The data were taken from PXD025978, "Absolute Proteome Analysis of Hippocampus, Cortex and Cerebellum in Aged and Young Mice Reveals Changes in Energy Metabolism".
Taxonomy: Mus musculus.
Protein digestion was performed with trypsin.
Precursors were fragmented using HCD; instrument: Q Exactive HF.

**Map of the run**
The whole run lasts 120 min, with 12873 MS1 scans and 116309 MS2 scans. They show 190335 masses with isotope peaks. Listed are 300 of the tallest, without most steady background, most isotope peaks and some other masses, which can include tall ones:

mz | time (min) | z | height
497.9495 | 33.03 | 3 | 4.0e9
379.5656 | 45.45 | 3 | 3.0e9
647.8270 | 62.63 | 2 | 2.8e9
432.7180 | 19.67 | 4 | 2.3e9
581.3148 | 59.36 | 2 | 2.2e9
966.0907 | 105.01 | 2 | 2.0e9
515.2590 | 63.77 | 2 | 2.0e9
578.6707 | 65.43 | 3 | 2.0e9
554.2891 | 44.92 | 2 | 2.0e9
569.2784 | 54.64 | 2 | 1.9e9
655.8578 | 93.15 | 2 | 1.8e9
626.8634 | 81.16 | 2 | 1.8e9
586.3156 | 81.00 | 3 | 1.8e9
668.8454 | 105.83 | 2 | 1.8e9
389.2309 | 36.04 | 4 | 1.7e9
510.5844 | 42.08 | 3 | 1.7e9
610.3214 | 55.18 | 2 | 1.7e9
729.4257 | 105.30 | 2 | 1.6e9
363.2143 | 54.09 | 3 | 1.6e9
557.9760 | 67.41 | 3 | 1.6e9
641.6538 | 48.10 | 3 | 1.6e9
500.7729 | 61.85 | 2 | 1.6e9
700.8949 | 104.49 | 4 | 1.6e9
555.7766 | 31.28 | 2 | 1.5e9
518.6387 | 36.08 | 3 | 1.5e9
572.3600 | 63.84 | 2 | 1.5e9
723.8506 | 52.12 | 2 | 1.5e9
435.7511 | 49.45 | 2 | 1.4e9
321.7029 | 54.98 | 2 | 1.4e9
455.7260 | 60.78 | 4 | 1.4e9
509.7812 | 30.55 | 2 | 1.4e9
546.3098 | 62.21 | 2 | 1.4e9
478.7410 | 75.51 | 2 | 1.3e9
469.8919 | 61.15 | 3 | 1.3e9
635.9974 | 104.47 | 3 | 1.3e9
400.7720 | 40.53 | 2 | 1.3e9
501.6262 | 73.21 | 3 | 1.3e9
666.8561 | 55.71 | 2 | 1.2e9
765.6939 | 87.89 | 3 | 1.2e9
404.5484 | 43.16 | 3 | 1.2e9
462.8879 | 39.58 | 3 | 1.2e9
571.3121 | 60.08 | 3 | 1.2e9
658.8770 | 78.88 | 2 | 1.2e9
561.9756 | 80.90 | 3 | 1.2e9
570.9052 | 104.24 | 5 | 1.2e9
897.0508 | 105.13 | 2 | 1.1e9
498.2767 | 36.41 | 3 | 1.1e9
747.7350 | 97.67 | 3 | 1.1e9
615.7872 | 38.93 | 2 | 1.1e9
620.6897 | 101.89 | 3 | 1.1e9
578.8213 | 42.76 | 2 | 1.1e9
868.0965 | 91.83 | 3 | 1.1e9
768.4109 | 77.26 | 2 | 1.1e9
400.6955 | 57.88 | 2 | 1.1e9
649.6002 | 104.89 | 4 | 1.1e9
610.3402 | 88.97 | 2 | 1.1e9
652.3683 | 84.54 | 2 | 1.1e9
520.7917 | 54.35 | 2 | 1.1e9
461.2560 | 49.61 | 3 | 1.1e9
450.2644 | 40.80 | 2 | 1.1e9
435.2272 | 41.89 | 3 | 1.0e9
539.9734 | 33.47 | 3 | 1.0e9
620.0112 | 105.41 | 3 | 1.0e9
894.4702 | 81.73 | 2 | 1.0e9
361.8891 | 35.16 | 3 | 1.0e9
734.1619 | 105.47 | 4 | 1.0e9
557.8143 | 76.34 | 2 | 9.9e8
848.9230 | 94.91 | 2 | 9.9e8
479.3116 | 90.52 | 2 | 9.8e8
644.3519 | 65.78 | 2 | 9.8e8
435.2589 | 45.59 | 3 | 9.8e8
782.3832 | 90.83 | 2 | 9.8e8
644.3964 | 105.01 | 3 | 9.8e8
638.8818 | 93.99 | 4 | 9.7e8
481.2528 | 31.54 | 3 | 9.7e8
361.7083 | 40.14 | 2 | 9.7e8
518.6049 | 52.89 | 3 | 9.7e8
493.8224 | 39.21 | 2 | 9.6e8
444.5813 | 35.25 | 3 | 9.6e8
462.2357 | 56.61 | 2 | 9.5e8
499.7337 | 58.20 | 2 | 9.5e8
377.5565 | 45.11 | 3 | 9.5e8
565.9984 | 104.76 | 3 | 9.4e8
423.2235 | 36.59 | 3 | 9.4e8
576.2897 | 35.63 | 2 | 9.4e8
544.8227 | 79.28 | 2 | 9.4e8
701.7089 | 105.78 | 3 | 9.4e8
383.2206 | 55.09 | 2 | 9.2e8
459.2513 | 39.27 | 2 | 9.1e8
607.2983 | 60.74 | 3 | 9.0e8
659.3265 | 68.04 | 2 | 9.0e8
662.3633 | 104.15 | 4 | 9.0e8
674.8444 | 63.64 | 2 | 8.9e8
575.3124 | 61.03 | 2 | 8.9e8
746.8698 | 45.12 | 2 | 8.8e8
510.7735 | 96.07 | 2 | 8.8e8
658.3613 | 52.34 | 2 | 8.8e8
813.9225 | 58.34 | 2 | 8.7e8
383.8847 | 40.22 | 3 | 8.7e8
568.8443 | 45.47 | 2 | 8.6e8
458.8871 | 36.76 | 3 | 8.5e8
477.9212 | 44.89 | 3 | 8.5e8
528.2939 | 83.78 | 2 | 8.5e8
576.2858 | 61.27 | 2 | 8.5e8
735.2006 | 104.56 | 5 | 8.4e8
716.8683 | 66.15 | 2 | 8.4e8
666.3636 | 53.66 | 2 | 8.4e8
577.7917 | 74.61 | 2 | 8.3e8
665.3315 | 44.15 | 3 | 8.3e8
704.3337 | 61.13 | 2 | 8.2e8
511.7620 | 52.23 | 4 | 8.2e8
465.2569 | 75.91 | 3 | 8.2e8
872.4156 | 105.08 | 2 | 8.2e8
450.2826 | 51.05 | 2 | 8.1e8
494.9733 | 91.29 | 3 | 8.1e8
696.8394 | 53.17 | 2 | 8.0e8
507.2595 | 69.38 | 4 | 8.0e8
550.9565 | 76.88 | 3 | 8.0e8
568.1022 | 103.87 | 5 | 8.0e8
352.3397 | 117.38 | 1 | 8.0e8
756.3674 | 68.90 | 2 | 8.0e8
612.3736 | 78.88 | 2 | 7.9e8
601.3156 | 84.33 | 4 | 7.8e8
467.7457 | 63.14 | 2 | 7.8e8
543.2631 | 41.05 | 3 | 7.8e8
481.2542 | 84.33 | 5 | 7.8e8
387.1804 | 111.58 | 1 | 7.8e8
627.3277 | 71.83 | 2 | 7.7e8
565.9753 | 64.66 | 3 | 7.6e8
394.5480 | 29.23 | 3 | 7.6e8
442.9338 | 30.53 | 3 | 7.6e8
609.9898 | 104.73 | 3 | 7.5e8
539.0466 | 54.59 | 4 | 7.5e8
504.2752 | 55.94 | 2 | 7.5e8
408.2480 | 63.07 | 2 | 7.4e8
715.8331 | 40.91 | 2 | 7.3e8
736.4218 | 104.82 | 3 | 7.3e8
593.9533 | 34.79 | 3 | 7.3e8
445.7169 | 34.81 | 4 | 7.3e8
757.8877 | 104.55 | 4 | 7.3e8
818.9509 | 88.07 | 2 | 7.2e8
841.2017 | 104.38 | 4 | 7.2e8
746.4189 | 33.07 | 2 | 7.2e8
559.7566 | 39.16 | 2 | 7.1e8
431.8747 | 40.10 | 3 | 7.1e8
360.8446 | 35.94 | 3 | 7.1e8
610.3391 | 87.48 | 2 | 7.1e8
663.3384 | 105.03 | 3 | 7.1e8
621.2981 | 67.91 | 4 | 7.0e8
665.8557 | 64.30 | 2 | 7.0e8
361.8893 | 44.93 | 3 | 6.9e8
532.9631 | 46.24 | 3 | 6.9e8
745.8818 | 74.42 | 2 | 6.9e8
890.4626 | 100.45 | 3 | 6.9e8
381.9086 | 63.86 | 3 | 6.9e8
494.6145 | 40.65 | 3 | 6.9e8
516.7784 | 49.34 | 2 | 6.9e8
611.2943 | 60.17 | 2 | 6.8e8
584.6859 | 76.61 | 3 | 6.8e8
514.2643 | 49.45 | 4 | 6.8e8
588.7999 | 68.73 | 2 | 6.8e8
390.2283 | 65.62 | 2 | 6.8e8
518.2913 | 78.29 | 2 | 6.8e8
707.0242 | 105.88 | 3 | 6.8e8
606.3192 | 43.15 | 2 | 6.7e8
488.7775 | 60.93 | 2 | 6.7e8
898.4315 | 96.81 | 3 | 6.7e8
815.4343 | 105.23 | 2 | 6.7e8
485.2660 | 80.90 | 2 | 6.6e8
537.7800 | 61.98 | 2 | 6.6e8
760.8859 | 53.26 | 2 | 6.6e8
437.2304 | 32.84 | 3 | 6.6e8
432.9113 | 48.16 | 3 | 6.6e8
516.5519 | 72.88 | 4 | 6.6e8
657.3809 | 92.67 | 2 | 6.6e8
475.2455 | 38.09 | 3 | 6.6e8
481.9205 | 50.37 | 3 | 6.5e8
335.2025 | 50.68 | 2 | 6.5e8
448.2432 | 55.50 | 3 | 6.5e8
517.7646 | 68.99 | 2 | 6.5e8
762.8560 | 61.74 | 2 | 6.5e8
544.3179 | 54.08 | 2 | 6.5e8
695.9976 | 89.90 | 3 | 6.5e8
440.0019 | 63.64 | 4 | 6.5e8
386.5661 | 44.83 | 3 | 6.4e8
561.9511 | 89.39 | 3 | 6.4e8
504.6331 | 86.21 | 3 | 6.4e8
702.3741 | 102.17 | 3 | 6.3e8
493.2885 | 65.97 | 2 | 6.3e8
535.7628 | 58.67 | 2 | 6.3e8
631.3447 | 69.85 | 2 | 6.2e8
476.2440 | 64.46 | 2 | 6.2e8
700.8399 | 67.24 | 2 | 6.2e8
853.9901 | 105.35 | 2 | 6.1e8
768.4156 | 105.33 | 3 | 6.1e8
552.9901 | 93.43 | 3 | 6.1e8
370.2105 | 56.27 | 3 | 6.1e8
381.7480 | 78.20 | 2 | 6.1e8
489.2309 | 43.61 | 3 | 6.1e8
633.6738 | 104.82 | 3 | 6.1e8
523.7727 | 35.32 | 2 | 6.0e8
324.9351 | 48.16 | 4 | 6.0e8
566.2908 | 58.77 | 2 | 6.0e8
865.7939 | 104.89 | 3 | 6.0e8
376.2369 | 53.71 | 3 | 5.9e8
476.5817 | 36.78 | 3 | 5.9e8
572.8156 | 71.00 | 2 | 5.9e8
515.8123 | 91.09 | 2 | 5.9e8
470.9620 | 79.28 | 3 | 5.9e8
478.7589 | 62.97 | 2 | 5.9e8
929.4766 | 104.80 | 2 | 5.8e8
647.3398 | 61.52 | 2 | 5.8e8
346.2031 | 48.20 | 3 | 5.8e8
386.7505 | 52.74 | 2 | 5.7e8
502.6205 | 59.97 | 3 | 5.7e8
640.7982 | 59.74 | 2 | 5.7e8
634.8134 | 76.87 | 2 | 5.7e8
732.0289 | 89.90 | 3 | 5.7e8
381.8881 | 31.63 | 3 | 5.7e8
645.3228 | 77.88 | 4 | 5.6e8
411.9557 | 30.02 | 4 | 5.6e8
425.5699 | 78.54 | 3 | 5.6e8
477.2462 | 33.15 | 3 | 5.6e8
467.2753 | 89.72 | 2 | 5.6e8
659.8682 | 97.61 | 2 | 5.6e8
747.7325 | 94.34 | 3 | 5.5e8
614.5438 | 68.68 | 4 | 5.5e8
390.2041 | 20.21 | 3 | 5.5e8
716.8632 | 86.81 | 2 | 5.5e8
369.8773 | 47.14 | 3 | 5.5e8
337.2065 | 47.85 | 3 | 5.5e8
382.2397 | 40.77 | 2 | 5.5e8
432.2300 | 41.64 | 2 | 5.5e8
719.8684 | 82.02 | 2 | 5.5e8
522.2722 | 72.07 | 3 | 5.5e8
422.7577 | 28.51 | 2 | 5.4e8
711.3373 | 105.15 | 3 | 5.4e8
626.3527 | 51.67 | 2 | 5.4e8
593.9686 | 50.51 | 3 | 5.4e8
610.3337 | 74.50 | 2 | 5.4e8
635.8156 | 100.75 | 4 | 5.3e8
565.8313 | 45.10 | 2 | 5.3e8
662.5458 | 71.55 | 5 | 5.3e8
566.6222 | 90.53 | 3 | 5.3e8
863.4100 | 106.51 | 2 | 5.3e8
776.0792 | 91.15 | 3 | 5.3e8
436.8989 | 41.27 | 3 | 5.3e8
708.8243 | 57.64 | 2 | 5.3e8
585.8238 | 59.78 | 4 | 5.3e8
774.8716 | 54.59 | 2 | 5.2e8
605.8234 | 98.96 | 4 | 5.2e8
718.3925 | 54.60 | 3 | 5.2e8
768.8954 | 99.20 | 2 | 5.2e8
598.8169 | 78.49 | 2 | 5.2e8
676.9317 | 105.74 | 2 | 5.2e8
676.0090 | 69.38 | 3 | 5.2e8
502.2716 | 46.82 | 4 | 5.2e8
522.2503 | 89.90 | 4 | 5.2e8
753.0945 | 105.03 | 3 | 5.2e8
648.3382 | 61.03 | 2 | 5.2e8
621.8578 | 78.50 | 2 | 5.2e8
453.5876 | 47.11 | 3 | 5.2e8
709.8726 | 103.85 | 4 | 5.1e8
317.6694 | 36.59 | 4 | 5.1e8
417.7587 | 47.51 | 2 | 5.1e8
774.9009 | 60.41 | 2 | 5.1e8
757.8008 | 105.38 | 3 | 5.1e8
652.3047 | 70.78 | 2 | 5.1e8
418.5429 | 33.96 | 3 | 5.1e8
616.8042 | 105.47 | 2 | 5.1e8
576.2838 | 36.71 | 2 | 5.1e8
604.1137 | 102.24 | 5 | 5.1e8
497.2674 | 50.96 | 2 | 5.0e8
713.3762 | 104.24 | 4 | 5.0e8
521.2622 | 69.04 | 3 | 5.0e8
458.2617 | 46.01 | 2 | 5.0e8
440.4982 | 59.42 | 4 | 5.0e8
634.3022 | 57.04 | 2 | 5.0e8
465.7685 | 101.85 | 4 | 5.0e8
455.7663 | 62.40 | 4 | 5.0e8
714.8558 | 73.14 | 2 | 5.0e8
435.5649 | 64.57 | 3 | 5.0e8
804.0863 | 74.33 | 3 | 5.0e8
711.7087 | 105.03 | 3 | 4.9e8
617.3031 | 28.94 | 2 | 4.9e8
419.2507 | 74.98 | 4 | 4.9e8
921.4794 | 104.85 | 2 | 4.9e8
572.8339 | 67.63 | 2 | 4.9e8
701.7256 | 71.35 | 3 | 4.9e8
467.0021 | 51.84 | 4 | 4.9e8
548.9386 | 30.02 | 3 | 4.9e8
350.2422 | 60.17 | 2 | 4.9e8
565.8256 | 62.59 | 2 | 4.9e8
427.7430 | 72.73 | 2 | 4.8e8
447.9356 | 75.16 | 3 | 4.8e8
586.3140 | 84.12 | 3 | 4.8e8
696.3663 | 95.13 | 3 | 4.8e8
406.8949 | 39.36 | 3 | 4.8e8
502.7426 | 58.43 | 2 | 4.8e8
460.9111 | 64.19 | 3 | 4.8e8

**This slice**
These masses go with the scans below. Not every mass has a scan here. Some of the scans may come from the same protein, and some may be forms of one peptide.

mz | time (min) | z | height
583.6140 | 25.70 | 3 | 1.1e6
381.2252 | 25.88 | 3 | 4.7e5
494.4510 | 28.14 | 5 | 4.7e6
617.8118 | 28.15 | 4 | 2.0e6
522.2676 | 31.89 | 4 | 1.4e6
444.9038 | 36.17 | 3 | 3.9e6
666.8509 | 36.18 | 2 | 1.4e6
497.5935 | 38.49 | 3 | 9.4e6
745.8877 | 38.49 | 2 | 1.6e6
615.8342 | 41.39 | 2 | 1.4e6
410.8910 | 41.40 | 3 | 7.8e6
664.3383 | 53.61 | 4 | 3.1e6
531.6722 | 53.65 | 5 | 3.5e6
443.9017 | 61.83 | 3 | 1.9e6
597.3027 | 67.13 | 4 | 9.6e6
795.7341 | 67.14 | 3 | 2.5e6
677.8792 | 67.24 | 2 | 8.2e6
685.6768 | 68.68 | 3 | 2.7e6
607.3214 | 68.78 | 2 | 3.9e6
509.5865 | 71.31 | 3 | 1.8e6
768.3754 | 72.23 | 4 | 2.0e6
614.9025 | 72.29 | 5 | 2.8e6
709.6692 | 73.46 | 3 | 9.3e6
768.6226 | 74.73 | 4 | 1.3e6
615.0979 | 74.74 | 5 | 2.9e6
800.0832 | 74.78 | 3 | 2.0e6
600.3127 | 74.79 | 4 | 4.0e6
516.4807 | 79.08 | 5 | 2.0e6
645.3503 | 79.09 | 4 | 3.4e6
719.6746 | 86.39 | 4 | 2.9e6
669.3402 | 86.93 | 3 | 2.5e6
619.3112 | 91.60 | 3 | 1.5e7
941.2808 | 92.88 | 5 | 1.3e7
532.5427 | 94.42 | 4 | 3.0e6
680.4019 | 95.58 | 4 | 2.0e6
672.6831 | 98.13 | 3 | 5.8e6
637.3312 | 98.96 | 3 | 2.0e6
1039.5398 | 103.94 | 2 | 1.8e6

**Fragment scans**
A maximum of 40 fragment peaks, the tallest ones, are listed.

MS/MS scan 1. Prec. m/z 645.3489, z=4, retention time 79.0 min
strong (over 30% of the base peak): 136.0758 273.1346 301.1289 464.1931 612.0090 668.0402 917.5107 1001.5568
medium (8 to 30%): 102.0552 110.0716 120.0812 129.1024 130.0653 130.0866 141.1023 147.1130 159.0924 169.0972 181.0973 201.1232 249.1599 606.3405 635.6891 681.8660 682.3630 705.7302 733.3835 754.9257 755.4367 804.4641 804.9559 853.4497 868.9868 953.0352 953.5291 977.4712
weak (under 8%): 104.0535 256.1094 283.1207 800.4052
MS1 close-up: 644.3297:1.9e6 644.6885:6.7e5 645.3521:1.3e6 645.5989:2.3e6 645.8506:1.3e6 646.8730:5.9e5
Putative peptide: NWYLPAPEVSPRNPAHFRLVSK, 0.90
Source protein: Endoplasmic reticulum metallopeptidase 1 (Ermp1, Q3UVK0)
Peak assignments:
y1	147.11
y13 2+	754.93
y14 2+	804.46
y15 2+	868.99
y16 2+	917.51
y16 3+	612.01
y17 2+	953.04
y17 3+	635.69
y18 2+	1001.56
y18 3+	668.04
y19 3+	705.73
b2	301.13
b3	464.19
y1-H2O	129.10
y1-NH3	130.09
b2-H2O	283.12
a2	273.13
int. PA-CO	141.10
int. PA	169.10
imm(E)	102.06
imm(H)	110.07
imm(F)	120.08
imm(Y)	136.08
imm(W)	159.09
y17 2+ 13C	953.53

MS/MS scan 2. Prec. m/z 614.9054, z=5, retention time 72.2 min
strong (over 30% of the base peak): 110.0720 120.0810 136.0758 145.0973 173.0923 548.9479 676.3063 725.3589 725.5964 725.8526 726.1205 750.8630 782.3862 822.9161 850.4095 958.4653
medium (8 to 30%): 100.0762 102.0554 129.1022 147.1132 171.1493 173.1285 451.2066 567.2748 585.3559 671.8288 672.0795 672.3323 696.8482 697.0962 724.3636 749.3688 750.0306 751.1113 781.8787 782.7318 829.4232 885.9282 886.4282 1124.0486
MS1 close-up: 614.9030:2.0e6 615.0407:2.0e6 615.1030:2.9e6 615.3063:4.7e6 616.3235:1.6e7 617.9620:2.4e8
Putative peptide: ATDVMAHVAGFTVAHDVSARDWQMRNGK, 0.90
Source protein: Oxaloacetate tautomerase Fahd2a, mitochondrial (Fahd2a, Q3TC72)
Peak assignments:
y1	147.11
y12 2+	724.36
y13 2+	781.88
y14 2+	850.41
y14 3+	567.27
y15 2+	885.93
y20 3+	749.37
y21 3+	782.39
b2	173.09
y1-H2O	129.10
a2	145.10
imm(H)	110.07
imm(F)	120.08
y15 2+ 13C	886.43

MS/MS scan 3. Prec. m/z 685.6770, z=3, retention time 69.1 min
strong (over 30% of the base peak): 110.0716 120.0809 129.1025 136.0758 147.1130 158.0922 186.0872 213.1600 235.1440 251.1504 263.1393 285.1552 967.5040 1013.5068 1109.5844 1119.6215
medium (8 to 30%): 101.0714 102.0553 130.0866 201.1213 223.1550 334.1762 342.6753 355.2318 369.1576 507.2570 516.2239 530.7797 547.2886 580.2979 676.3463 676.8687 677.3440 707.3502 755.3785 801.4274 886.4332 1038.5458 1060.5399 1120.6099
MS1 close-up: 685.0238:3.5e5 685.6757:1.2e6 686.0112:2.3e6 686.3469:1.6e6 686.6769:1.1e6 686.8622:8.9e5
Putative peptide: ATDVMAHVAGFTVAHDVSAR, 0.60; something unlisted, 0.40
Source protein: Oxaloacetate tautomerase Fahd2a, mitochondrial (Fahd2a, Q3TC72), if the peptide is right
Peak assignments:
y5	547.29
y6 2+	342.68
y7	755.38
y11 2+	580.30
y1-NH3	158.09
b14-H2O 2+	677.34
imm(H)	110.07
imm(F)	120.08
Probable second peptide in the scan: YVAADTLYSQIK/2 at m/z 686.37, with y1 147.11, b2 263.14, b3 334.18, y8 967.50, y9 1038.55, y10 1109.58

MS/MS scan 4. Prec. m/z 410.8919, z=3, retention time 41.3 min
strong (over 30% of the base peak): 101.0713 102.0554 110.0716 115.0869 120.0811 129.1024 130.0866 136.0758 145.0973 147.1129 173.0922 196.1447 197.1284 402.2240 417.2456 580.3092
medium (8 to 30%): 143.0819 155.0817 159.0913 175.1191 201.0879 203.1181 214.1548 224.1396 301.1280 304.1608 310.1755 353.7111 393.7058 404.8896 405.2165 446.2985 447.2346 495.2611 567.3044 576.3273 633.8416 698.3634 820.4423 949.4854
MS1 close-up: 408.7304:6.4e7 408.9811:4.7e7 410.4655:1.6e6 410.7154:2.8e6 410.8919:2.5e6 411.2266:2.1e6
Putative peptide: QIWRIEGSNK, 0.90
Source protein: Gelsolin (Gsn, P13020)
Peak assignments:
y1	147.11
y4	405.22
y7 2+	402.22
y8 2+	495.26
y1-H2O	129.10
y1-NH3	130.09
y7-NH3 2+	393.71
b2-H2O	224.14
b4-NH3	567.30
a1	101.07
a2	214.15
p-H2O 3+	404.89
imm(E)	102.06
imm(W)	159.09

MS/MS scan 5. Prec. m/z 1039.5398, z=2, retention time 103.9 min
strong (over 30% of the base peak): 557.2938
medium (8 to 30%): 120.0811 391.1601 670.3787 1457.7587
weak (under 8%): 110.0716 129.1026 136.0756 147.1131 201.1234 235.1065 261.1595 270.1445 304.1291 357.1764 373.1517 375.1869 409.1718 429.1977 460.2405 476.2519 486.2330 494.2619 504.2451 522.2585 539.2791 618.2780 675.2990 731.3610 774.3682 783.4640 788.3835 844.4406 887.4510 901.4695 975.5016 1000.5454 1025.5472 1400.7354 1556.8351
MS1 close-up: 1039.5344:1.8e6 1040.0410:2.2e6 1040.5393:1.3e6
Putative peptide: FSSSIVGPYDEIILPPESK, 0.99
Source protein: Oxaloacetate tautomerase Fahd2a, mitochondrial (Fahd2a, Q3TC72)
Peak assignments:
y1	147.11
y4	460.24
y5	557.29
y6	670.38
y7	783.46
y12	1400.74
y13	1457.76
y14	1556.84
b2	235.11
b4	409.17
b5	522.26
y1-H2O	129.10
y5-H2O	539.28
b3-H2O	304.13
b4-H2O	391.16
b5-H2O	504.25
a5	494.26
int. SI	201.12
int. SSSI	375.19
int. PYDEI	618.28
int. PYDEII	731.36
imm(F)	120.08
imm(Y)	136.08

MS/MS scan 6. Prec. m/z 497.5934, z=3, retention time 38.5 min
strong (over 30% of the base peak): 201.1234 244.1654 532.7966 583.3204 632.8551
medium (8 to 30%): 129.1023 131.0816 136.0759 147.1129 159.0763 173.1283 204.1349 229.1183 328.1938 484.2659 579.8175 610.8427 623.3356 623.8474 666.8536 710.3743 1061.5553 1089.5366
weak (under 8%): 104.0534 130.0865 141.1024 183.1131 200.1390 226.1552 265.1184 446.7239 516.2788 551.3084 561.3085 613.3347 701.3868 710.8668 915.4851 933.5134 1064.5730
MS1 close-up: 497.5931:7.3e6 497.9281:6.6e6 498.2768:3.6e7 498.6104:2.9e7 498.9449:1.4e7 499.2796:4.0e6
Putative peptide: ASSSGATRAVEVMPK, 0.99
Source protein: Gelsolin (Gsn, P13020)
Peak assignments:
y1	147.11
y2	244.17
y10 2+	551.31
y11 2+	579.82
y12 2+	623.34
y13 2+	666.85
y14 2+	710.37
b2	159.08
y1-H2O	129.10
y1-NH3	130.09
y2-H2O	226.16
a2	131.08
imm(M)	104.05

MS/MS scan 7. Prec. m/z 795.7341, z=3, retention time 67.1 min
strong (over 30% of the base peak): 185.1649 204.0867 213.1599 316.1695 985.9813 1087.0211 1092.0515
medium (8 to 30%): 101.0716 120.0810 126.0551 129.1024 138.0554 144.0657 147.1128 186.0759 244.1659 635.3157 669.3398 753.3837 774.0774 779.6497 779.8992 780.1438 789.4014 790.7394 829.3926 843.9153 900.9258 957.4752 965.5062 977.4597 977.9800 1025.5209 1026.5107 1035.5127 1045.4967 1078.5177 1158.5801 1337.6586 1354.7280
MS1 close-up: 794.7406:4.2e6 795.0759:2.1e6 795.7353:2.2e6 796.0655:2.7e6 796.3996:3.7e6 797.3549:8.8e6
Putative peptide: VICVGLNYADHCQEQNVRVPK, 0.90
Source protein: Oxaloacetate tautomerase Fahd2a, mitochondrial (Fahd2a, Q3TC72)
Peak assignments:
y1	147.11
y2	244.17
y11 2+	669.34
y15 2+	900.93
y16 2+	957.48
y17 2+	985.98
y18 2+	1035.51
y19 2+	1087.02
b2	213.16
b3	316.17
y1-H2O	129.10
y17-NH3 2+	977.46
y18-H2O 2+	1026.51
a2	185.16
imm(Q)	101.07

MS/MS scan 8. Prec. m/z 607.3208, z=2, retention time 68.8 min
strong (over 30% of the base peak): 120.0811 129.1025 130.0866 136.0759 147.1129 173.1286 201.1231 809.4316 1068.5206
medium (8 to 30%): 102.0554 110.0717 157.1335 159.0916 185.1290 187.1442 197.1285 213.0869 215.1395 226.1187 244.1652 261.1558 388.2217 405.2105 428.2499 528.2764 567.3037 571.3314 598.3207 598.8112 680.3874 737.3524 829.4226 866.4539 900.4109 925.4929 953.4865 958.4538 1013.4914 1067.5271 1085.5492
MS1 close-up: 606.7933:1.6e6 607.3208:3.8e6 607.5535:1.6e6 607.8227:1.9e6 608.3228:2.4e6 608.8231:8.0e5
Putative peptide: [Gln->pyro-Glu]-QIWRIEGSNK, 0.99
Source protein: Gelsolin (Gsn, P13020)
Peak assignments:
y1	147.11
y2	261.16
y4	405.21
b4	567.30
b5	680.39
b6	809.43
b7	866.45
b8	953.49
b9	1067.53
y1-H2O	129.10
y1-NH3	130.09
a2	197.13
a8	925.49
p-H2O 2+	598.32
p-NH3 2+	598.81
imm(E)	102.06
imm(W)	159.09

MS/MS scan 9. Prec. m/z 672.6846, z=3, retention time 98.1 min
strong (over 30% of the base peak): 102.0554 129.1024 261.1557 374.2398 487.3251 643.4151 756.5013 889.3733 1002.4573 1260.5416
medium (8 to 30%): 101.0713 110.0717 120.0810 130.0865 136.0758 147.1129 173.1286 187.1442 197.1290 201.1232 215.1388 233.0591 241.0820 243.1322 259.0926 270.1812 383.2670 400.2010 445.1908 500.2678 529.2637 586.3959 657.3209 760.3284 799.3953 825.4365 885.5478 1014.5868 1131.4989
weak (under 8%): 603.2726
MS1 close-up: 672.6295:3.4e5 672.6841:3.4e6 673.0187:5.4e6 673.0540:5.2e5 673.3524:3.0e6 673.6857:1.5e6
Putative peptide: KGDEVQCEIEELGVIINK, 0.99
Source protein: Oxaloacetate tautomerase Fahd2a, mitochondrial (Fahd2a, Q3TC72)
Peak assignments:
y1	147.11
y2	261.16
y3	374.24
y4	487.33
y5	586.40
y6	643.42
y7	756.50
y8	885.55
y9	1014.59
b5	529.26
b6	657.32
b7	760.33
b8	889.37
b8 2+	445.19
b9	1002.46
b10	1131.50
b11	1260.54
y1-H2O	129.10
y1-NH3	130.09
int. EI-CO	215.14
int. CE	233.06
int. EE-H2O	241.08
int. EI	243.13
int. EE	259.09
int. LGV	270.18
int. LGVI	383.27
imm(Q)	101.07
imm(E)	102.06

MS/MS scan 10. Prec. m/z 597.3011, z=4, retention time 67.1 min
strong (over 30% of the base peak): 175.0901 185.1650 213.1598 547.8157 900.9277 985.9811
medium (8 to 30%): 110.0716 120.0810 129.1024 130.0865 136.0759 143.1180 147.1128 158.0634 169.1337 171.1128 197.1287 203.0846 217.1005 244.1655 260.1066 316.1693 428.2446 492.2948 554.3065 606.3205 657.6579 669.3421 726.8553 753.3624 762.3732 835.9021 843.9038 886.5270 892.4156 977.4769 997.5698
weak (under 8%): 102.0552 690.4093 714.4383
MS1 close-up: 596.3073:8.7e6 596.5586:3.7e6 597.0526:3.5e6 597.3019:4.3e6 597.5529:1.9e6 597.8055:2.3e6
Putative peptide: VICVGLNYADHCQEQNVRVPK at M+1, 0.99
Source protein: Oxaloacetate tautomerase Fahd2a, mitochondrial (Fahd2a, Q3TC72)
Peak assignments:
y1	147.11
y2	244.17
y11 2+	669.34
y12 2+	726.86
y13 2+	762.37
y14 2+	843.90
y15 2+	900.93
y17 2+	985.98
y17 3+	657.66
b2	213.16
b3	316.17
y1-H2O	129.10
y1-NH3	130.09
y13-H2O 2+	753.36
y15-NH3 2+	892.42
a2	185.17
int. GL-CO	143.12
int. VP-CO	169.13
int. GL	171.11
int. CV-CO	175.09
int. VP	197.13
int. CV	203.08
int. IC	217.10
int. CVG	260.11
imm(E)	102.06
imm(H)	110.07
imm(Y)	136.08

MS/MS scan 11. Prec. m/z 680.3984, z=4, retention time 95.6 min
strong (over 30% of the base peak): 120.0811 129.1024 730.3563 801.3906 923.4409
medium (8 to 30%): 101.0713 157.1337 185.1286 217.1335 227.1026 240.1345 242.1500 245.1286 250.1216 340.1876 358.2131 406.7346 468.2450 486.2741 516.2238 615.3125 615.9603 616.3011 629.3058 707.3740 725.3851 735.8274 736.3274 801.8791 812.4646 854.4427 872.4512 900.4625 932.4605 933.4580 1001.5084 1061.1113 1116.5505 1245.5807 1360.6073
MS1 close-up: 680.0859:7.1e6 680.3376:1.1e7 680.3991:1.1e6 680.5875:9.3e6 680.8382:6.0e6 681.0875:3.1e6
Putative peptide: ALATQLPVIPRSQVTFLAPVTRPDK, 0.60; something unlisted, 0.40
Source protein: Oxaloacetate tautomerase Fahd2a, mitochondrial (Fahd2a, Q3TC72), if the peptide is right
Peak assignments:
y6 2+	358.21
y7	812.46
y7 2+	406.73
y19 2+	1061.11
b2	185.13
y1-H2O	129.10
b5-NH3	468.25
a2	157.13
imm(Q)	101.07
imm(F)	120.08

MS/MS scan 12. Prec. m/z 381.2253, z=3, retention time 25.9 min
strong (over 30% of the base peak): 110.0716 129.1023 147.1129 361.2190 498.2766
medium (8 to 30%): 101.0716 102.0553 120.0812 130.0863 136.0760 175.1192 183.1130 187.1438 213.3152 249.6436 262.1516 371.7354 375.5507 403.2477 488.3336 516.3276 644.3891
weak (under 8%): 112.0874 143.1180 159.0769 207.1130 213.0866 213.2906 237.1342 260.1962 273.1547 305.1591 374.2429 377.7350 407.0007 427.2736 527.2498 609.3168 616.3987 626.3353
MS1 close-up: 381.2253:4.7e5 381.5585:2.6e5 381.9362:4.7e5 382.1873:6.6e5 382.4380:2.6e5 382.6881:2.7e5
Putative peptide: RVFLQHVSR, 0.99
Source protein: Endoplasmic reticulum metallopeptidase 1 (Ermp1, Q3UVK0)
Peak assignments:
y1	175.12
y2	262.15
y3	361.22
y4	498.28
y4 2+	249.64
y5	626.34
b3	403.25
b4	516.33
b5	644.39
y5-NH3	609.32
y5-NH3 2+	305.16
a4	488.33
p-NH3 3+	375.55
int. HV	237.13
imm(Q)	101.07
imm(H)	110.07
imm(R-NH3)	112.09
imm(F)	120.08

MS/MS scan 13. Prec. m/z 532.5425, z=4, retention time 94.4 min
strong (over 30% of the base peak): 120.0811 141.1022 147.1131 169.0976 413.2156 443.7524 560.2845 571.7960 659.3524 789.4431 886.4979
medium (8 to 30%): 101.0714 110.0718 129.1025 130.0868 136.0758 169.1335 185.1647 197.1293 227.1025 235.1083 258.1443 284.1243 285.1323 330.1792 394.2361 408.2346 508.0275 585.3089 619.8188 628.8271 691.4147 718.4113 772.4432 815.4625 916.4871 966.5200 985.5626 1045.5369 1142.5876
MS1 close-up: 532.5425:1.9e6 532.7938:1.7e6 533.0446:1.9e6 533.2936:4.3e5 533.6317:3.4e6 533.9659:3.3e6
Putative peptide: VPAFVRMIAPEGSLVFHEK, 0.99
Source protein: Phosphatidylinositol transfer protein beta isoform (Pitpnb, P53811)
Peak assignments:
y1	147.11
y3	413.22
y4	560.28
y5	659.35
y5 2+	330.18
y6	772.44
y8	916.49
y9	1045.54
y10	1142.59
y10 2+	571.80
b2	197.13
b9	985.56
y1-H2O	129.10
y1-NH3	130.09
y2-H2O	258.14
a2	169.13
int. PA-CO	141.10
int. PA	169.10
int. PE	227.10
int. PEG	284.12
imm(H)	110.07
imm(F)	120.08

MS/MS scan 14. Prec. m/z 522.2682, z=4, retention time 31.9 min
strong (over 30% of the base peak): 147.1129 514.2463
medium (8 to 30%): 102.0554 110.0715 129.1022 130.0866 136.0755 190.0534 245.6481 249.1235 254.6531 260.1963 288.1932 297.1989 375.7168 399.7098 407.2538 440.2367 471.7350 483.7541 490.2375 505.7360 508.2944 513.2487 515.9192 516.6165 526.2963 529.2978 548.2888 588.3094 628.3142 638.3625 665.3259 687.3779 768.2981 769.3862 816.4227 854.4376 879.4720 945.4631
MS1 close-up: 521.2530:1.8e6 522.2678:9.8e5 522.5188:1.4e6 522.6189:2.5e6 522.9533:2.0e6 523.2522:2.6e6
Putative peptide: FRRGSGHPAYAEVEPVGEK, 0.90
Source protein: Plexin domain-containing protein 2 (Plxdc2, Q9DC11)
Peak assignments:
y1	147.11
y5	529.30
b7 2+	399.71
b9 2+	483.75
b12 2+	665.33
y1-H2O	129.10
y1-NH3	130.09
imm(E)	102.06
imm(H)	110.07
imm(Y)	136.08
Probable second peptide in the scan: RLHTLEEVNNNVK/3 at m/z 522.62, with b3 407.25, y5 588.31, y6 687.38, y7 816.42, b7 879.47, y8 945.46

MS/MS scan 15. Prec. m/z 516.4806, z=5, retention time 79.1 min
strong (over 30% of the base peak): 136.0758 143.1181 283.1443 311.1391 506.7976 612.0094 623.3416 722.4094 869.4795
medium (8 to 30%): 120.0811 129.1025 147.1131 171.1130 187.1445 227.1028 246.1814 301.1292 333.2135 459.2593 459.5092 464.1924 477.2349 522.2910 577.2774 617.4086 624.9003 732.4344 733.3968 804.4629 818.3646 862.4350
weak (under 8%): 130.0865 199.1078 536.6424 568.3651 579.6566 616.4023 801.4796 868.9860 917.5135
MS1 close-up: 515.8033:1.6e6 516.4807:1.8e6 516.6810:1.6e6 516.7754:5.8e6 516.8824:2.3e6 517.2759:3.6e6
The same neutral mass as scan 1, at another charge and at about the same time. Recurring here: scan 1's b2, b3, y1, y14 2+, y15 2+, y16 2+ and y16 3+.
Putative peptide: NWYLPAPEVSPRNPAHFRLVSK, 0.90
Source protein: Endoplasmic reticulum metallopeptidase 1 (Ermp1, Q3UVK0)
Peak assignments:
y1	147.11
y3	333.21
y14 2+	804.46
y14 3+	536.64
y15 2+	868.99
y15 3+	579.66
y16 2+	917.51
y16 3+	612.01
b2	301.13
b3	464.19
b4	577.28
y1-H2O	129.10
y1-NH3	130.09
y6-NH3	732.43
int. PAHFRL	722.41
imm(F)	120.08
imm(Y)	136.08

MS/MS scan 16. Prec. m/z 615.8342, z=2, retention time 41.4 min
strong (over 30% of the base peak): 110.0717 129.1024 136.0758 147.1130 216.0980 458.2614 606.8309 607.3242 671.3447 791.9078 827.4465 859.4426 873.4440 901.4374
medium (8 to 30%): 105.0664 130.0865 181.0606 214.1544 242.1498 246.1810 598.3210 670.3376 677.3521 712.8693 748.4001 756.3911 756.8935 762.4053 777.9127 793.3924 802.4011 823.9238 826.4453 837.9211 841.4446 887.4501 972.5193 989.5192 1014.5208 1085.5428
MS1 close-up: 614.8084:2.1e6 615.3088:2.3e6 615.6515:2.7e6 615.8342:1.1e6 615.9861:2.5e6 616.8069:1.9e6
Putative peptide: QIWRIEGSNK, 0.90
Source protein: Gelsolin (Gsn, P13020)
Peak assignments:
y1	147.11
y8	989.52
b2	242.15
b6	826.45
y1-H2O	129.10
y1-NH3	130.09
a2	214.15
p-H2O 2+	606.83
p-NH3 2+	607.32

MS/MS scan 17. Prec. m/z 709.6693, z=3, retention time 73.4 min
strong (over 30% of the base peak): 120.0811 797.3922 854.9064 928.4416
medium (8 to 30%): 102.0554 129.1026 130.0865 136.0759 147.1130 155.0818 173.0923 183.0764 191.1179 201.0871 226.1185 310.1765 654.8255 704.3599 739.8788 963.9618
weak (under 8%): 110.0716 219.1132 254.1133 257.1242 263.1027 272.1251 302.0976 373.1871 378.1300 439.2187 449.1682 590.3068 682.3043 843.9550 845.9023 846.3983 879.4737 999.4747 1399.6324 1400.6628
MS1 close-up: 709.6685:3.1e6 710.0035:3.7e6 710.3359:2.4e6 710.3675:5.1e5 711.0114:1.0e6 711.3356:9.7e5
Putative peptide: EAAFDDAVEERVINEEYK, 0.99
Source protein: Histone-binding protein RBBP4 (Rbbp4, Q60972)
Peak assignments:
y1	147.11
y2	310.18
y3	439.22
y5	682.30
y9 2+	590.31
y10 2+	654.83
y11 2+	704.36
y12 2+	739.88
y13 2+	797.39
y14 2+	854.91
y15 2+	928.44
y16 2+	963.96
y17 2+	999.47
b2	201.09
b3	272.13
y1-H2O	129.10
y1-NH3	130.09
y14-H2O 2+	845.90
y14-NH3 2+	846.40
b2-H2O	183.08
b3-H2O	254.11
a1	102.06
a2	173.09
int. AF-CO	191.12
int. AF	219.11
int. FD	263.10
int. DDA	302.10
int. FDD	378.13
int. AFDD	449.17
imm(F)	120.08
imm(Y)	136.08

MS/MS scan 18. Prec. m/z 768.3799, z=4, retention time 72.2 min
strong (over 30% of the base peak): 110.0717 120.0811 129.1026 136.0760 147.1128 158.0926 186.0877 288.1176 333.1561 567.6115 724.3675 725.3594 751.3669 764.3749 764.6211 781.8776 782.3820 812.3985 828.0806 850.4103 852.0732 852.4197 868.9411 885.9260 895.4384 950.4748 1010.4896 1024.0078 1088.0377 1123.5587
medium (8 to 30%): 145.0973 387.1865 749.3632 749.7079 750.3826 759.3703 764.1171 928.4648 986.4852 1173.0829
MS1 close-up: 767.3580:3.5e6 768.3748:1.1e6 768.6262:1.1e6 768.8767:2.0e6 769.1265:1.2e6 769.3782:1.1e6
The same neutral mass as scan 2, in a different charge state and at about the same time. The peaks in common include that scan's y1, y12 2+, y13 2+, y14 2+, y15 2+, y20 3+ and y21 3+.
Putative peptide: ATDVMAHVAGFTVAHDVSARDWQMRNGK, 0.90
Source protein: Oxaloacetate tautomerase Fahd2a, mitochondrial (Fahd2a, Q3TC72)
Peak assignments:
y1	147.11
y12 2+	724.37
y13 2+	781.88
y14 2+	850.41
y15 2+	885.93
y19 2+	1088.04
y20 2+	1123.56
y20 3+	749.36
y21 2+	1173.08
y21 3+	782.38
y22 3+	828.08
y24 3+	895.44
y25 3+	928.46
b3	288.12
b4	387.19
b16 2+	812.40
y1-H2O	129.10
b20-NH3 2+	1010.49
a2	145.10
p-NH3 4+	764.12
imm(H)	110.07
imm(F)	120.08
p-NH3 4+ 13C	764.37
p-NH3 4+ 13C2	764.62

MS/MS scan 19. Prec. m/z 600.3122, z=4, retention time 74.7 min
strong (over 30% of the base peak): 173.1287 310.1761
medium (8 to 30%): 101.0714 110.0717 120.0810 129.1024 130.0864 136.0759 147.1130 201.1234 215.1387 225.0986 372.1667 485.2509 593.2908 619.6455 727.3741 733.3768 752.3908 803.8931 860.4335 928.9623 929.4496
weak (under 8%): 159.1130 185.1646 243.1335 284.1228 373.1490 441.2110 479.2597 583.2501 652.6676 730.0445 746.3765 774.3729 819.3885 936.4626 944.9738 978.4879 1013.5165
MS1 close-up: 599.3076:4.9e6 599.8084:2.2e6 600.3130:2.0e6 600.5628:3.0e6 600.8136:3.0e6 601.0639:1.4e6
Putative peptide: TVEIVHIDIADRSQVEPADYK, 0.90
Source protein: Phosphatidylinositol transfer protein beta isoform (Pitpnb, P53811)
Peak assignments:
y1	147.11
y2	310.18
y5	593.29
y13 2+	746.38
y14 2+	803.89
y15 2+	860.43
y16 2+	928.96
y16 3+	619.65
y17 2+	978.49
y17 3+	652.67
y19 3+	733.38
b2	201.12
y1-H2O	129.10
y1-NH3	130.09
a2	173.13
int. EI-CO	215.14
int. EI	243.13
int. PAD	284.12
int. EIVH	479.26
imm(Q)	101.07
imm(H)	110.07
imm(Y)	136.08

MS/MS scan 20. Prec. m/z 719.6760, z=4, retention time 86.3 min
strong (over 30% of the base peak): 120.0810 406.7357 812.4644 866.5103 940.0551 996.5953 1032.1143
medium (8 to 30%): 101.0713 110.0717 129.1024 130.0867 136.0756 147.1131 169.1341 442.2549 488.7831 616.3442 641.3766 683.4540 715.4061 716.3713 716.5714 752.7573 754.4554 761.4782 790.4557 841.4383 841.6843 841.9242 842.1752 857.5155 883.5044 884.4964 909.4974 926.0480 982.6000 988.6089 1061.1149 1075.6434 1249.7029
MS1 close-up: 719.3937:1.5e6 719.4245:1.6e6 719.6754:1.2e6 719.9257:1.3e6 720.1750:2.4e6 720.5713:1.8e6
Putative peptide: RALATQLPVIPRSQVTFLAPVTRPDK at M+1, 0.90
Source protein: Oxaloacetate tautomerase Fahd2a, mitochondrial (Fahd2a, Q3TC72)
Peak assignments:
y1	147.11
y5	616.34
y6	715.41
y7	812.46
y7 2+	406.74
y8	883.50
y8 2+	442.25
y9	996.60
y19 2+	1061.11
b6	641.38
b7	754.46
b16 2+	866.51
b17 2+	940.06
b19 2+	1032.11
y1-H2O	129.10
y1-NH3	130.09
b16-H2O 2+	857.52
imm(Q)	101.07
imm(F)	120.08

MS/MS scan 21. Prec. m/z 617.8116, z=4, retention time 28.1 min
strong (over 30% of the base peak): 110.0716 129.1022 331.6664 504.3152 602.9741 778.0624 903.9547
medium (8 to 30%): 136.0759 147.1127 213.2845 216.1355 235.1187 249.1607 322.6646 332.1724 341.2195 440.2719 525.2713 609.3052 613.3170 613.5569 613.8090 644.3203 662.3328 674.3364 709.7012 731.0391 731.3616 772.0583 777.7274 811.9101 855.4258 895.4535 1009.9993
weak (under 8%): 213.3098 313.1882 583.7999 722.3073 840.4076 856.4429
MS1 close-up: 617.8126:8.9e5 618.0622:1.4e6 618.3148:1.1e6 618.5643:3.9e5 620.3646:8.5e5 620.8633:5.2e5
Putative peptide: HPSKPDPSGECNPDLRLRGHQK, 0.90
Source protein: Histone-binding protein RBBP4 (Rbbp4, Q60972)
Peak assignments:
y1	147.11
y8 2+	504.32
y14 2+	811.91
y15 2+	855.43
y16 2+	903.95
y16 3+	602.97
y18 2+	1010.00
y21 3+	777.73
b2	235.12
b6	662.33
b6 2+	331.67
y1-H2O	129.10
y16-NH3 2+	895.45
b6-H2O	644.32
b6-H2O 2+	322.66
b14-H2O 2+	722.31
p-H2O 4+	613.32
p-NH3 4+	613.56
int. SK	216.14
int. PSK	313.19
imm(H)	110.07
p-NH3 4+ 13C	613.81
y21 3+ 13C	778.06

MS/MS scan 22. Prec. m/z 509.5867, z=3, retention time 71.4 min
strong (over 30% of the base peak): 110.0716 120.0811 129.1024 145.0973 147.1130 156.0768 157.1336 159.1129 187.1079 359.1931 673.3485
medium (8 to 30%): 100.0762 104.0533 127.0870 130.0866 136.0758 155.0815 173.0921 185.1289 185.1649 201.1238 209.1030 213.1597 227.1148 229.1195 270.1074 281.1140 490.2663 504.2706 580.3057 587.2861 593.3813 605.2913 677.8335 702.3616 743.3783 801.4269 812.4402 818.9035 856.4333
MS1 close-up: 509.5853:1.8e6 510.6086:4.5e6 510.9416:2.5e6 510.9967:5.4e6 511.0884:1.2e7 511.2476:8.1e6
Putative peptide: ATDVMAHVAGFTVAH, 0.90
Source protein: Oxaloacetate tautomerase Fahd2a, mitochondrial (Fahd2a, Q3TC72)
Peak assignments:
y1	156.08
y2	227.11
y7	702.36
y8	801.43
y13 2+	677.83
b2	173.09
y2-H2O	209.10
b2-H2O	155.08
b3-H2O	270.11
a2	145.10
imm(M)	104.05
imm(H)	110.07
imm(F)	120.08

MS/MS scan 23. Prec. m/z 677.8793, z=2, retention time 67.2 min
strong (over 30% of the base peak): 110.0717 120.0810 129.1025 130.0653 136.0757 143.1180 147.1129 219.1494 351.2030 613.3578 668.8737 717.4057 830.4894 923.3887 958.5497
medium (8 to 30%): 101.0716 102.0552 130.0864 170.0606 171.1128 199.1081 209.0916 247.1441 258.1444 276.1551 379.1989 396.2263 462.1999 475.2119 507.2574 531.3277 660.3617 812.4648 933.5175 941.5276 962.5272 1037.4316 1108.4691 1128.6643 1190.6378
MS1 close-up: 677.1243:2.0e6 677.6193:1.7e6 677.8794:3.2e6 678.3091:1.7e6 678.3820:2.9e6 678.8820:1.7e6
Putative peptide: EPGLQIWRVEK, 0.99
Source protein: Gelsolin (Gsn, P13020)
Peak assignments:
y1	147.11
y2	276.16
y4	531.33
y5	717.41
y6	830.49
y7	958.55
y9	1128.66
y10 2+	613.36
y1-H2O	129.10
y1-NH3	130.09
y2-H2O	258.14
y7-NH3	941.53
b2-H2O	209.09
b4-H2O	379.20
b5-H2O	507.26
b8-H2O	962.53
b10-H2O	1190.64
a1	102.06
a2	199.11
p-H2O 2+	668.87
int. GL-CO	143.12
int. GL	171.11
int. PGLQ	396.23
imm(Q)	101.07
Probable second peptide in the scan: VFANPEDCAGFGK/2 at m/z 677.81, with b2 247.14, y3 351.20, y9 923.39, y10 1037.43, y11 1108.47

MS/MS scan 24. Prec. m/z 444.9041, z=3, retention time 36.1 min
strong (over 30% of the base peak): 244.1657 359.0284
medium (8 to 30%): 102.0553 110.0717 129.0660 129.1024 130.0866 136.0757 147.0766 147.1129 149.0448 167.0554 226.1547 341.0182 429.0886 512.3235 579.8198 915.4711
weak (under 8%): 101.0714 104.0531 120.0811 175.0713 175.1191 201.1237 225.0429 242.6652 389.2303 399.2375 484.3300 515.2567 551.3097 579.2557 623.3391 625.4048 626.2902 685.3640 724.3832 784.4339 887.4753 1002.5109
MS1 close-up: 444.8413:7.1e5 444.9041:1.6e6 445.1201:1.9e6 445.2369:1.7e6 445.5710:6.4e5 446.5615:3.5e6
Relative to scan 6, this peptide measures about 158.07 Da lighter. Recurring here: that scan's y1, y2, y10 2+, y11 2+ and y12 2+.
Putative peptide: SSGATRAVEVMPK, 0.90
Source protein: Gelsolin (Gsn, P13020)
Peak assignments:
y1	147.11
y2	244.17
y10 2+	551.31
y11 2+	579.82
y12 2+	623.34
b2	175.07
y1-H2O	129.10
y1-NH3	130.09
y2-H2O	226.15
y6-NH3	685.36
a2	147.08
imm(E)	102.06
imm(M)	104.05

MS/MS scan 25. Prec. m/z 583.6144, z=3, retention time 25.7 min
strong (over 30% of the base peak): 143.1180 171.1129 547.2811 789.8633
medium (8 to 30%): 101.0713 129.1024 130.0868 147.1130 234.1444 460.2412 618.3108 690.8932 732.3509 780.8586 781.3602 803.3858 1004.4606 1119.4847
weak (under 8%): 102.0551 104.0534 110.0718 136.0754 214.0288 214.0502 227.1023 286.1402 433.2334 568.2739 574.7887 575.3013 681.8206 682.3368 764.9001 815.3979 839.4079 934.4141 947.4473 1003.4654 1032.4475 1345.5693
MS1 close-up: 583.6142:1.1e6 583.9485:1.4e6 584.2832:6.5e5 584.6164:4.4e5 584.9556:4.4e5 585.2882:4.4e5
Putative peptide: AVDTNRASMGQASPESK, 0.99
Source protein: Plexin domain-containing protein 2 (Plxdc2, Q9DC11)
Peak assignments:
y1	147.11
y2	234.14
y4	460.24
y6	618.31
y8	803.39
y13 2+	681.82
y14 2+	732.35
y15 2+	789.86
b2	171.11
b3	286.14
b8	815.40
b10	1003.47
y1-H2O	129.10
y1-NH3	130.09
y15-H2O 2+	780.86
a2	143.12
int. PE	227.10
imm(Q)	101.07
imm(E)	102.06
imm(M)	104.05
y15-H2O 2+ 13C	781.36

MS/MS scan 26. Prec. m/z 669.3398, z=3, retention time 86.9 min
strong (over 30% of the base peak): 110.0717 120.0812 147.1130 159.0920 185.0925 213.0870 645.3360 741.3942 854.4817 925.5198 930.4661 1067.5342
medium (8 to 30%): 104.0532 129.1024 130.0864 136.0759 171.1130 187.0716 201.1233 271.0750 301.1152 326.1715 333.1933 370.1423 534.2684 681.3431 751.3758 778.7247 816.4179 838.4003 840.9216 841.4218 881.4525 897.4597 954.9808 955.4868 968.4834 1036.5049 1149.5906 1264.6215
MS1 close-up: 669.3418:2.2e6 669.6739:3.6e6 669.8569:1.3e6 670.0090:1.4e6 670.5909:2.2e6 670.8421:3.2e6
Putative peptide: PDLGTLENVHGLDPNTWK, 0.90
Source protein: Phosphatidylinositol transfer protein beta isoform (Pitpnb, P53811)
Peak assignments:
y1	147.11
y2	333.19
y5	645.34
y8	930.47
y9	1067.53
y9 2+	534.27
y15 2+	840.92
y16 2+	897.46
y17 2+	954.98
b2	213.09
b3	326.17
b13 2+	681.34
y1-H2O	129.10
y1-NH3	130.09
a2	185.09
int. LG	171.11
imm(H)	110.07
imm(W)	159.09
y15 2+ 13C	841.42
y17 2+ 13C	955.49

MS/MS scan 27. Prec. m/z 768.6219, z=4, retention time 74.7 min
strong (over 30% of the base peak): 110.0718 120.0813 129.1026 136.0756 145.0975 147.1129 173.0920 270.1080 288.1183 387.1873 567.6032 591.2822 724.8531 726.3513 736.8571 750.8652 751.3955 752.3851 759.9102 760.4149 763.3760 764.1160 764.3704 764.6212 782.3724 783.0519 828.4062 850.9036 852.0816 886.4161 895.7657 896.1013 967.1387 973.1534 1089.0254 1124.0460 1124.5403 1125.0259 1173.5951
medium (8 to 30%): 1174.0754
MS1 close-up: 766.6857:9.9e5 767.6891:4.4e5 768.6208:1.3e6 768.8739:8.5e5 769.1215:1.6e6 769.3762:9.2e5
Relative to scan 2, the neutral mass is about 0.97 Da heavier. Shared peaks include that scan's b2 and y1. Shifted by that mass, divided by the ion's charge: scan 2's y12 2+ to 724.85, y13 2+ to 782.37, y14 2+ to 850.90, y14 3+ to 567.60, y15 2+ to 886.42.
Putative peptide: ATDVMAHVAGFTVAHDVSARDWQMRN[Deamidated]GK, 0.85; something unlisted, 0.15
Source protein: Oxaloacetate tautomerase Fahd2a, mitochondrial (Fahd2a, Q3TC72)
Peak assignments:
y1	147.11
y12 2+	724.85
y13 2+	782.37
y14 2+	850.90
y14 3+	567.60
y15 2+	886.42
y15 3+	591.28
y20 2+	1124.05
y22 3+	828.41
y23 3+	852.08
y24 3+	895.77
y26 3+	967.14
y27 4+	750.87
b2	173.09
b3	288.12
b4	387.19
y1-H2O	129.10
b3-H2O	270.11
a2	145.10
p-H2O 4+	764.12
p-NH3 4+	764.37
imm(H)	110.07
imm(F)	120.08
p-NH3 4+ 13C	764.62
y24 3+ 13C	896.10
y20 2+ 13C	1124.54

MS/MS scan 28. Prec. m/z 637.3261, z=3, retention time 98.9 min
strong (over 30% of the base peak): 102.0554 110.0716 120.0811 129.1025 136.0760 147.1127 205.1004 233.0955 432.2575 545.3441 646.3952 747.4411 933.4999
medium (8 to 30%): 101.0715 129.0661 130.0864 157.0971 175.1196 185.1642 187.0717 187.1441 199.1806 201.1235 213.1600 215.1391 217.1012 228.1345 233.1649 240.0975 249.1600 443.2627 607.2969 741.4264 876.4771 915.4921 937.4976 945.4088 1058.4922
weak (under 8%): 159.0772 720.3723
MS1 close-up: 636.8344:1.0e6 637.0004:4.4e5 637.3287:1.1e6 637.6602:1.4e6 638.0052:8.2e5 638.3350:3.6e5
Putative peptide: TMVQFLEQGETTLSVAR, 0.99
Source protein: Oxaloacetate tautomerase Fahd2a, mitochondrial (Fahd2a, Q3TC72)
Peak assignments:
y1	175.12
y4	432.26
y5	545.34
y6	646.40
y7	747.44
y8	876.48
y9	933.50
b2	233.10
b5	607.30
b6	720.37
y9-H2O	915.49
a2	205.10
int. GE-CO	159.08
int. GE	187.07
int. TL-CO	187.14
int. LS	201.12
int. TL	215.14
int. VQ	228.13
imm(Q)	101.07
imm(E)	102.06
imm(F)	120.08

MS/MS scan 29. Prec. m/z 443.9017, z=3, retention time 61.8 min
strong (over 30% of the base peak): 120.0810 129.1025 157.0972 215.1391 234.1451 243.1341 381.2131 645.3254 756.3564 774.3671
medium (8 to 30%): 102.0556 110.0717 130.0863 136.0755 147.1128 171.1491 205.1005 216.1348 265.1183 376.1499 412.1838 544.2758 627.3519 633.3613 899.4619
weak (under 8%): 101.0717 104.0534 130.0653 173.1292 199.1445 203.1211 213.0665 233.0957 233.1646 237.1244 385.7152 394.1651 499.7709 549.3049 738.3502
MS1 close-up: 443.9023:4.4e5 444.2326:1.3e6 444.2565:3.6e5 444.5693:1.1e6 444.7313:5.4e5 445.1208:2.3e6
Putative peptide: TMVVEHPEFLK, 0.98
Source protein: Gelsolin (Gsn, P13020)
Peak assignments:
y1	147.11
y5	633.36
y6 2+	385.72
y7	899.46
y8 2+	499.77
y9 2+	549.30
b2	233.10
y1-H2O	129.10
y1-NH3	130.09
a2	205.10
imm(E)	102.06
imm(M)	104.05
imm(H)	110.07
imm(F)	120.08

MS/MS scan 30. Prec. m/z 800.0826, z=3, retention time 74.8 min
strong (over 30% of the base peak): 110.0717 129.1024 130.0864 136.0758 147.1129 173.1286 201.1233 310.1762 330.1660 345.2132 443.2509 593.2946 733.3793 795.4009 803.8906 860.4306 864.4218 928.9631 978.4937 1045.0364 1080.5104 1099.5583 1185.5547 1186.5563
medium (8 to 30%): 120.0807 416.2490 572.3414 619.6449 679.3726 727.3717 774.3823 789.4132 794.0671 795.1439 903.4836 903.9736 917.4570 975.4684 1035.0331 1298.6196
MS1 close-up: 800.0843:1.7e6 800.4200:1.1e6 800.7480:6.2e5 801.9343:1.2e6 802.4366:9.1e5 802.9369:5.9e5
Same neutral mass as scan 19, in a different charge state and at about the same time. The peaks in common include that scan's y1, y2, y5, y14 2+, y15 2+, y16 2+, y17 2+ and y19 3+.
Putative peptide: TVEIVHIDIADRSQVEPADYK, 0.99
Source protein: Phosphatidylinositol transfer protein beta isoform (Pitpnb, P53811)
Peak assignments:
y1	147.11
y2	310.18
y5	593.29
y14 2+	803.89
y15 2+	860.43
y16 2+	928.96
y17 2+	978.49
y18 2+	1035.03
y19 2+	1099.56
y19 3+	733.38
b2	201.12
b3	330.17
b4	443.25
b6	679.37
b14 2+	789.41
b16 2+	903.48
b19 2+	1045.04
y1-H2O	129.10
y1-NH3	130.09
a2	173.13
p-H2O 3+	794.07
imm(H)	110.07
imm(Y)	136.08

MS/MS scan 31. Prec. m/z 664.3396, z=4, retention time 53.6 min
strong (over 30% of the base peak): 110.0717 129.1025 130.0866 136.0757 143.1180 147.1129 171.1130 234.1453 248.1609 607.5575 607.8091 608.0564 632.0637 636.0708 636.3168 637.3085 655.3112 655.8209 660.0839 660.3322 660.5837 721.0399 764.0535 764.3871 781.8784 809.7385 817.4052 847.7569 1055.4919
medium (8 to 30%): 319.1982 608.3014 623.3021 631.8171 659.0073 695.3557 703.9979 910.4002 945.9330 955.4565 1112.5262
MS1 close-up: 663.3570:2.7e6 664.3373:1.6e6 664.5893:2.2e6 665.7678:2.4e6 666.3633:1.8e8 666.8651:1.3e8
Putative peptide: INHEGEVNRARYMPQNPCIIATK, 0.90
Source protein: Histone-binding protein RBBP4 (Rbbp4, Q60972)
Peak assignments:
y1	147.11
y2	248.16
y3	319.20
y19 3+	721.04
y20 3+	764.05
y21 3+	809.74
y21 4+	607.56
y22 3+	847.76
y22 4+	636.07
b16 2+	955.46
b16 3+	637.31
b18 2+	1055.49
b18 3+	704.00
y1-H2O	129.10
y1-NH3	130.09
p-NH3 4+	660.08
imm(H)	110.07
imm(Y)	136.08
y21 4+ 13C	607.81
y21 4+ 13C2	608.06
y21 4+ 13C3	608.30
y22 4+ 13C	636.32
p-NH3 4+ 13C	660.33
p-NH3 4+ 13C2	660.58
y20 3+ 13C	764.39

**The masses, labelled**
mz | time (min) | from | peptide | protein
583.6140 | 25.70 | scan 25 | AVDTNRASMGQASPESK | Plxdc2
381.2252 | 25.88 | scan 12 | RVFLQHVSR | Ermp1
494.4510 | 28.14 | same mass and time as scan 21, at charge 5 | HPSKPDPSGECNPDLRLRGHQK | Rbbp4
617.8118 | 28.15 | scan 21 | HPSKPDPSGECNPDLRLRGHQK | Rbbp4
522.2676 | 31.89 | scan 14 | FRRGSGHPAYAEVEPVGEK | Plxdc2
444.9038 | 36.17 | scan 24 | SSGATRAVEVMPK | Gsn
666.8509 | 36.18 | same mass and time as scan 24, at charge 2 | SSGATRAVEVMPK | Gsn
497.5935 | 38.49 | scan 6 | ASSSGATRAVEVMPK | Gsn
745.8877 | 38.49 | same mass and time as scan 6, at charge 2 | ASSSGATRAVEVMPK | Gsn
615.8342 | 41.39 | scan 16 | QIWRIEGSNK | Gsn
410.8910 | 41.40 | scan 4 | QIWRIEGSNK | Gsn
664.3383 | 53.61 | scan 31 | INHEGEVNRARYMPQNPCIIATK | Rbbp4
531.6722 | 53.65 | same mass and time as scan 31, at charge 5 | INHEGEVNRARYMPQNPCIIATK | Rbbp4
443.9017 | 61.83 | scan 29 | TMVVEHPEFLK | Gsn
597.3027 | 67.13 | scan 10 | VICVGLNYADHCQEQNVRVPK at M+1 | Fahd2a
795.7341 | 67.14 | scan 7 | VICVGLNYADHCQEQNVRVPK | Fahd2a
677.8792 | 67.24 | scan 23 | EPGLQIWRVEK | Gsn
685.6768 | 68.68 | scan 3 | ATDVMAHVAGFTVAHDVSAR (uncertain) | Fahd2a, if the peptide is right
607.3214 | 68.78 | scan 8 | [Gln->pyro-Glu]-QIWRIEGSNK | Gsn
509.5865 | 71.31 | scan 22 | ATDVMAHVAGFTVAH | Fahd2a
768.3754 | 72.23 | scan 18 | ATDVMAHVAGFTVAHDVSARDWQMRNGK | Fahd2a
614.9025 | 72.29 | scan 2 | ATDVMAHVAGFTVAHDVSARDWQMRNGK | Fahd2a
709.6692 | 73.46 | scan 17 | EAAFDDAVEERVINEEYK | Rbbp4
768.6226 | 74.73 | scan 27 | ATDVMAHVAGFTVAHDVSARDWQMRN[Deamidated]GK | Fahd2a
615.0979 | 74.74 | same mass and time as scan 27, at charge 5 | ATDVMAHVAGFTVAHDVSARDWQMRN[Deamidated]GK | Fahd2a
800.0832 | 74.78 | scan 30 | TVEIVHIDIADRSQVEPADYK | Pitpnb
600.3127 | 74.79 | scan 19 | TVEIVHIDIADRSQVEPADYK | Pitpnb
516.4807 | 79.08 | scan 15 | NWYLPAPEVSPRNPAHFRLVSK | Ermp1
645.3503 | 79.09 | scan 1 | NWYLPAPEVSPRNPAHFRLVSK | Ermp1
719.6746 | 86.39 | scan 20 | RALATQLPVIPRSQVTFLAPVTRPDK at M+1 | Fahd2a
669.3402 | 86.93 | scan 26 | PDLGTLENVHGLDPNTWK | Pitpnb
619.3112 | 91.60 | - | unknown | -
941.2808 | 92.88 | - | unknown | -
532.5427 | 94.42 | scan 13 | VPAFVRMIAPEGSLVFHEK | Pitpnb
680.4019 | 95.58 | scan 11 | ALATQLPVIPRSQVTFLAPVTRPDK (uncertain) | Fahd2a, if the peptide is right
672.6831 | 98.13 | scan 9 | KGDEVQCEIEELGVIINK | Fahd2a
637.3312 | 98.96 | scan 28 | TMVQFLEQGETTLSVAR | Fahd2a
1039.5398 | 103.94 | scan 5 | FSSSIVGPYDEIILPPESK | Fahd2a

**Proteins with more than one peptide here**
- Scans 1, 12 and 15: 2 peptides of Endoplasmic reticulum metallopeptidase 1 (Ermp1, Q3UVK0). These scans cover residues 679-687 and 753-774 of its 898 residues.
- Scans 2, 5, 7, 9, 10, 18, 20, 22, 27 and 28: 7 peptides of Oxaloacetate tautomerase Fahd2a, mitochondrial (Fahd2a, Q3TC72). These scans cover residues 65-128, 136-154, 175-202 and 294-311 of its 313 residues. Scans 3 and 11 may belong here too.
- Scans 4, 6, 8, 16, 23, 24 and 29: 5 peptides of Gelsolin (Gsn, P13020). These scans cover residues 49-59, 63-73, 446-455 and 568-582 of its 780 residues.
- Scans 13, 19, 26 and 30: 3 peptides of Phosphatidylinositol transfer protein beta isoform (Pitpnb, P53811). These scans cover residues 68-86 and 117-155 of its 271 residues.
- Scans 14 and 25: 2 peptides of Plexin domain-containing protein 2 (Plxdc2, Q9DC11). These scans cover residues 74-90 and 503-521 of its 530 residues.
- Scans 17, 21 and 31: 3 peptides of Histone-binding protein RBBP4 (Rbbp4, Q60972). These scans cover residues 5-22, 121-143 and 157-178 of its 425 residues.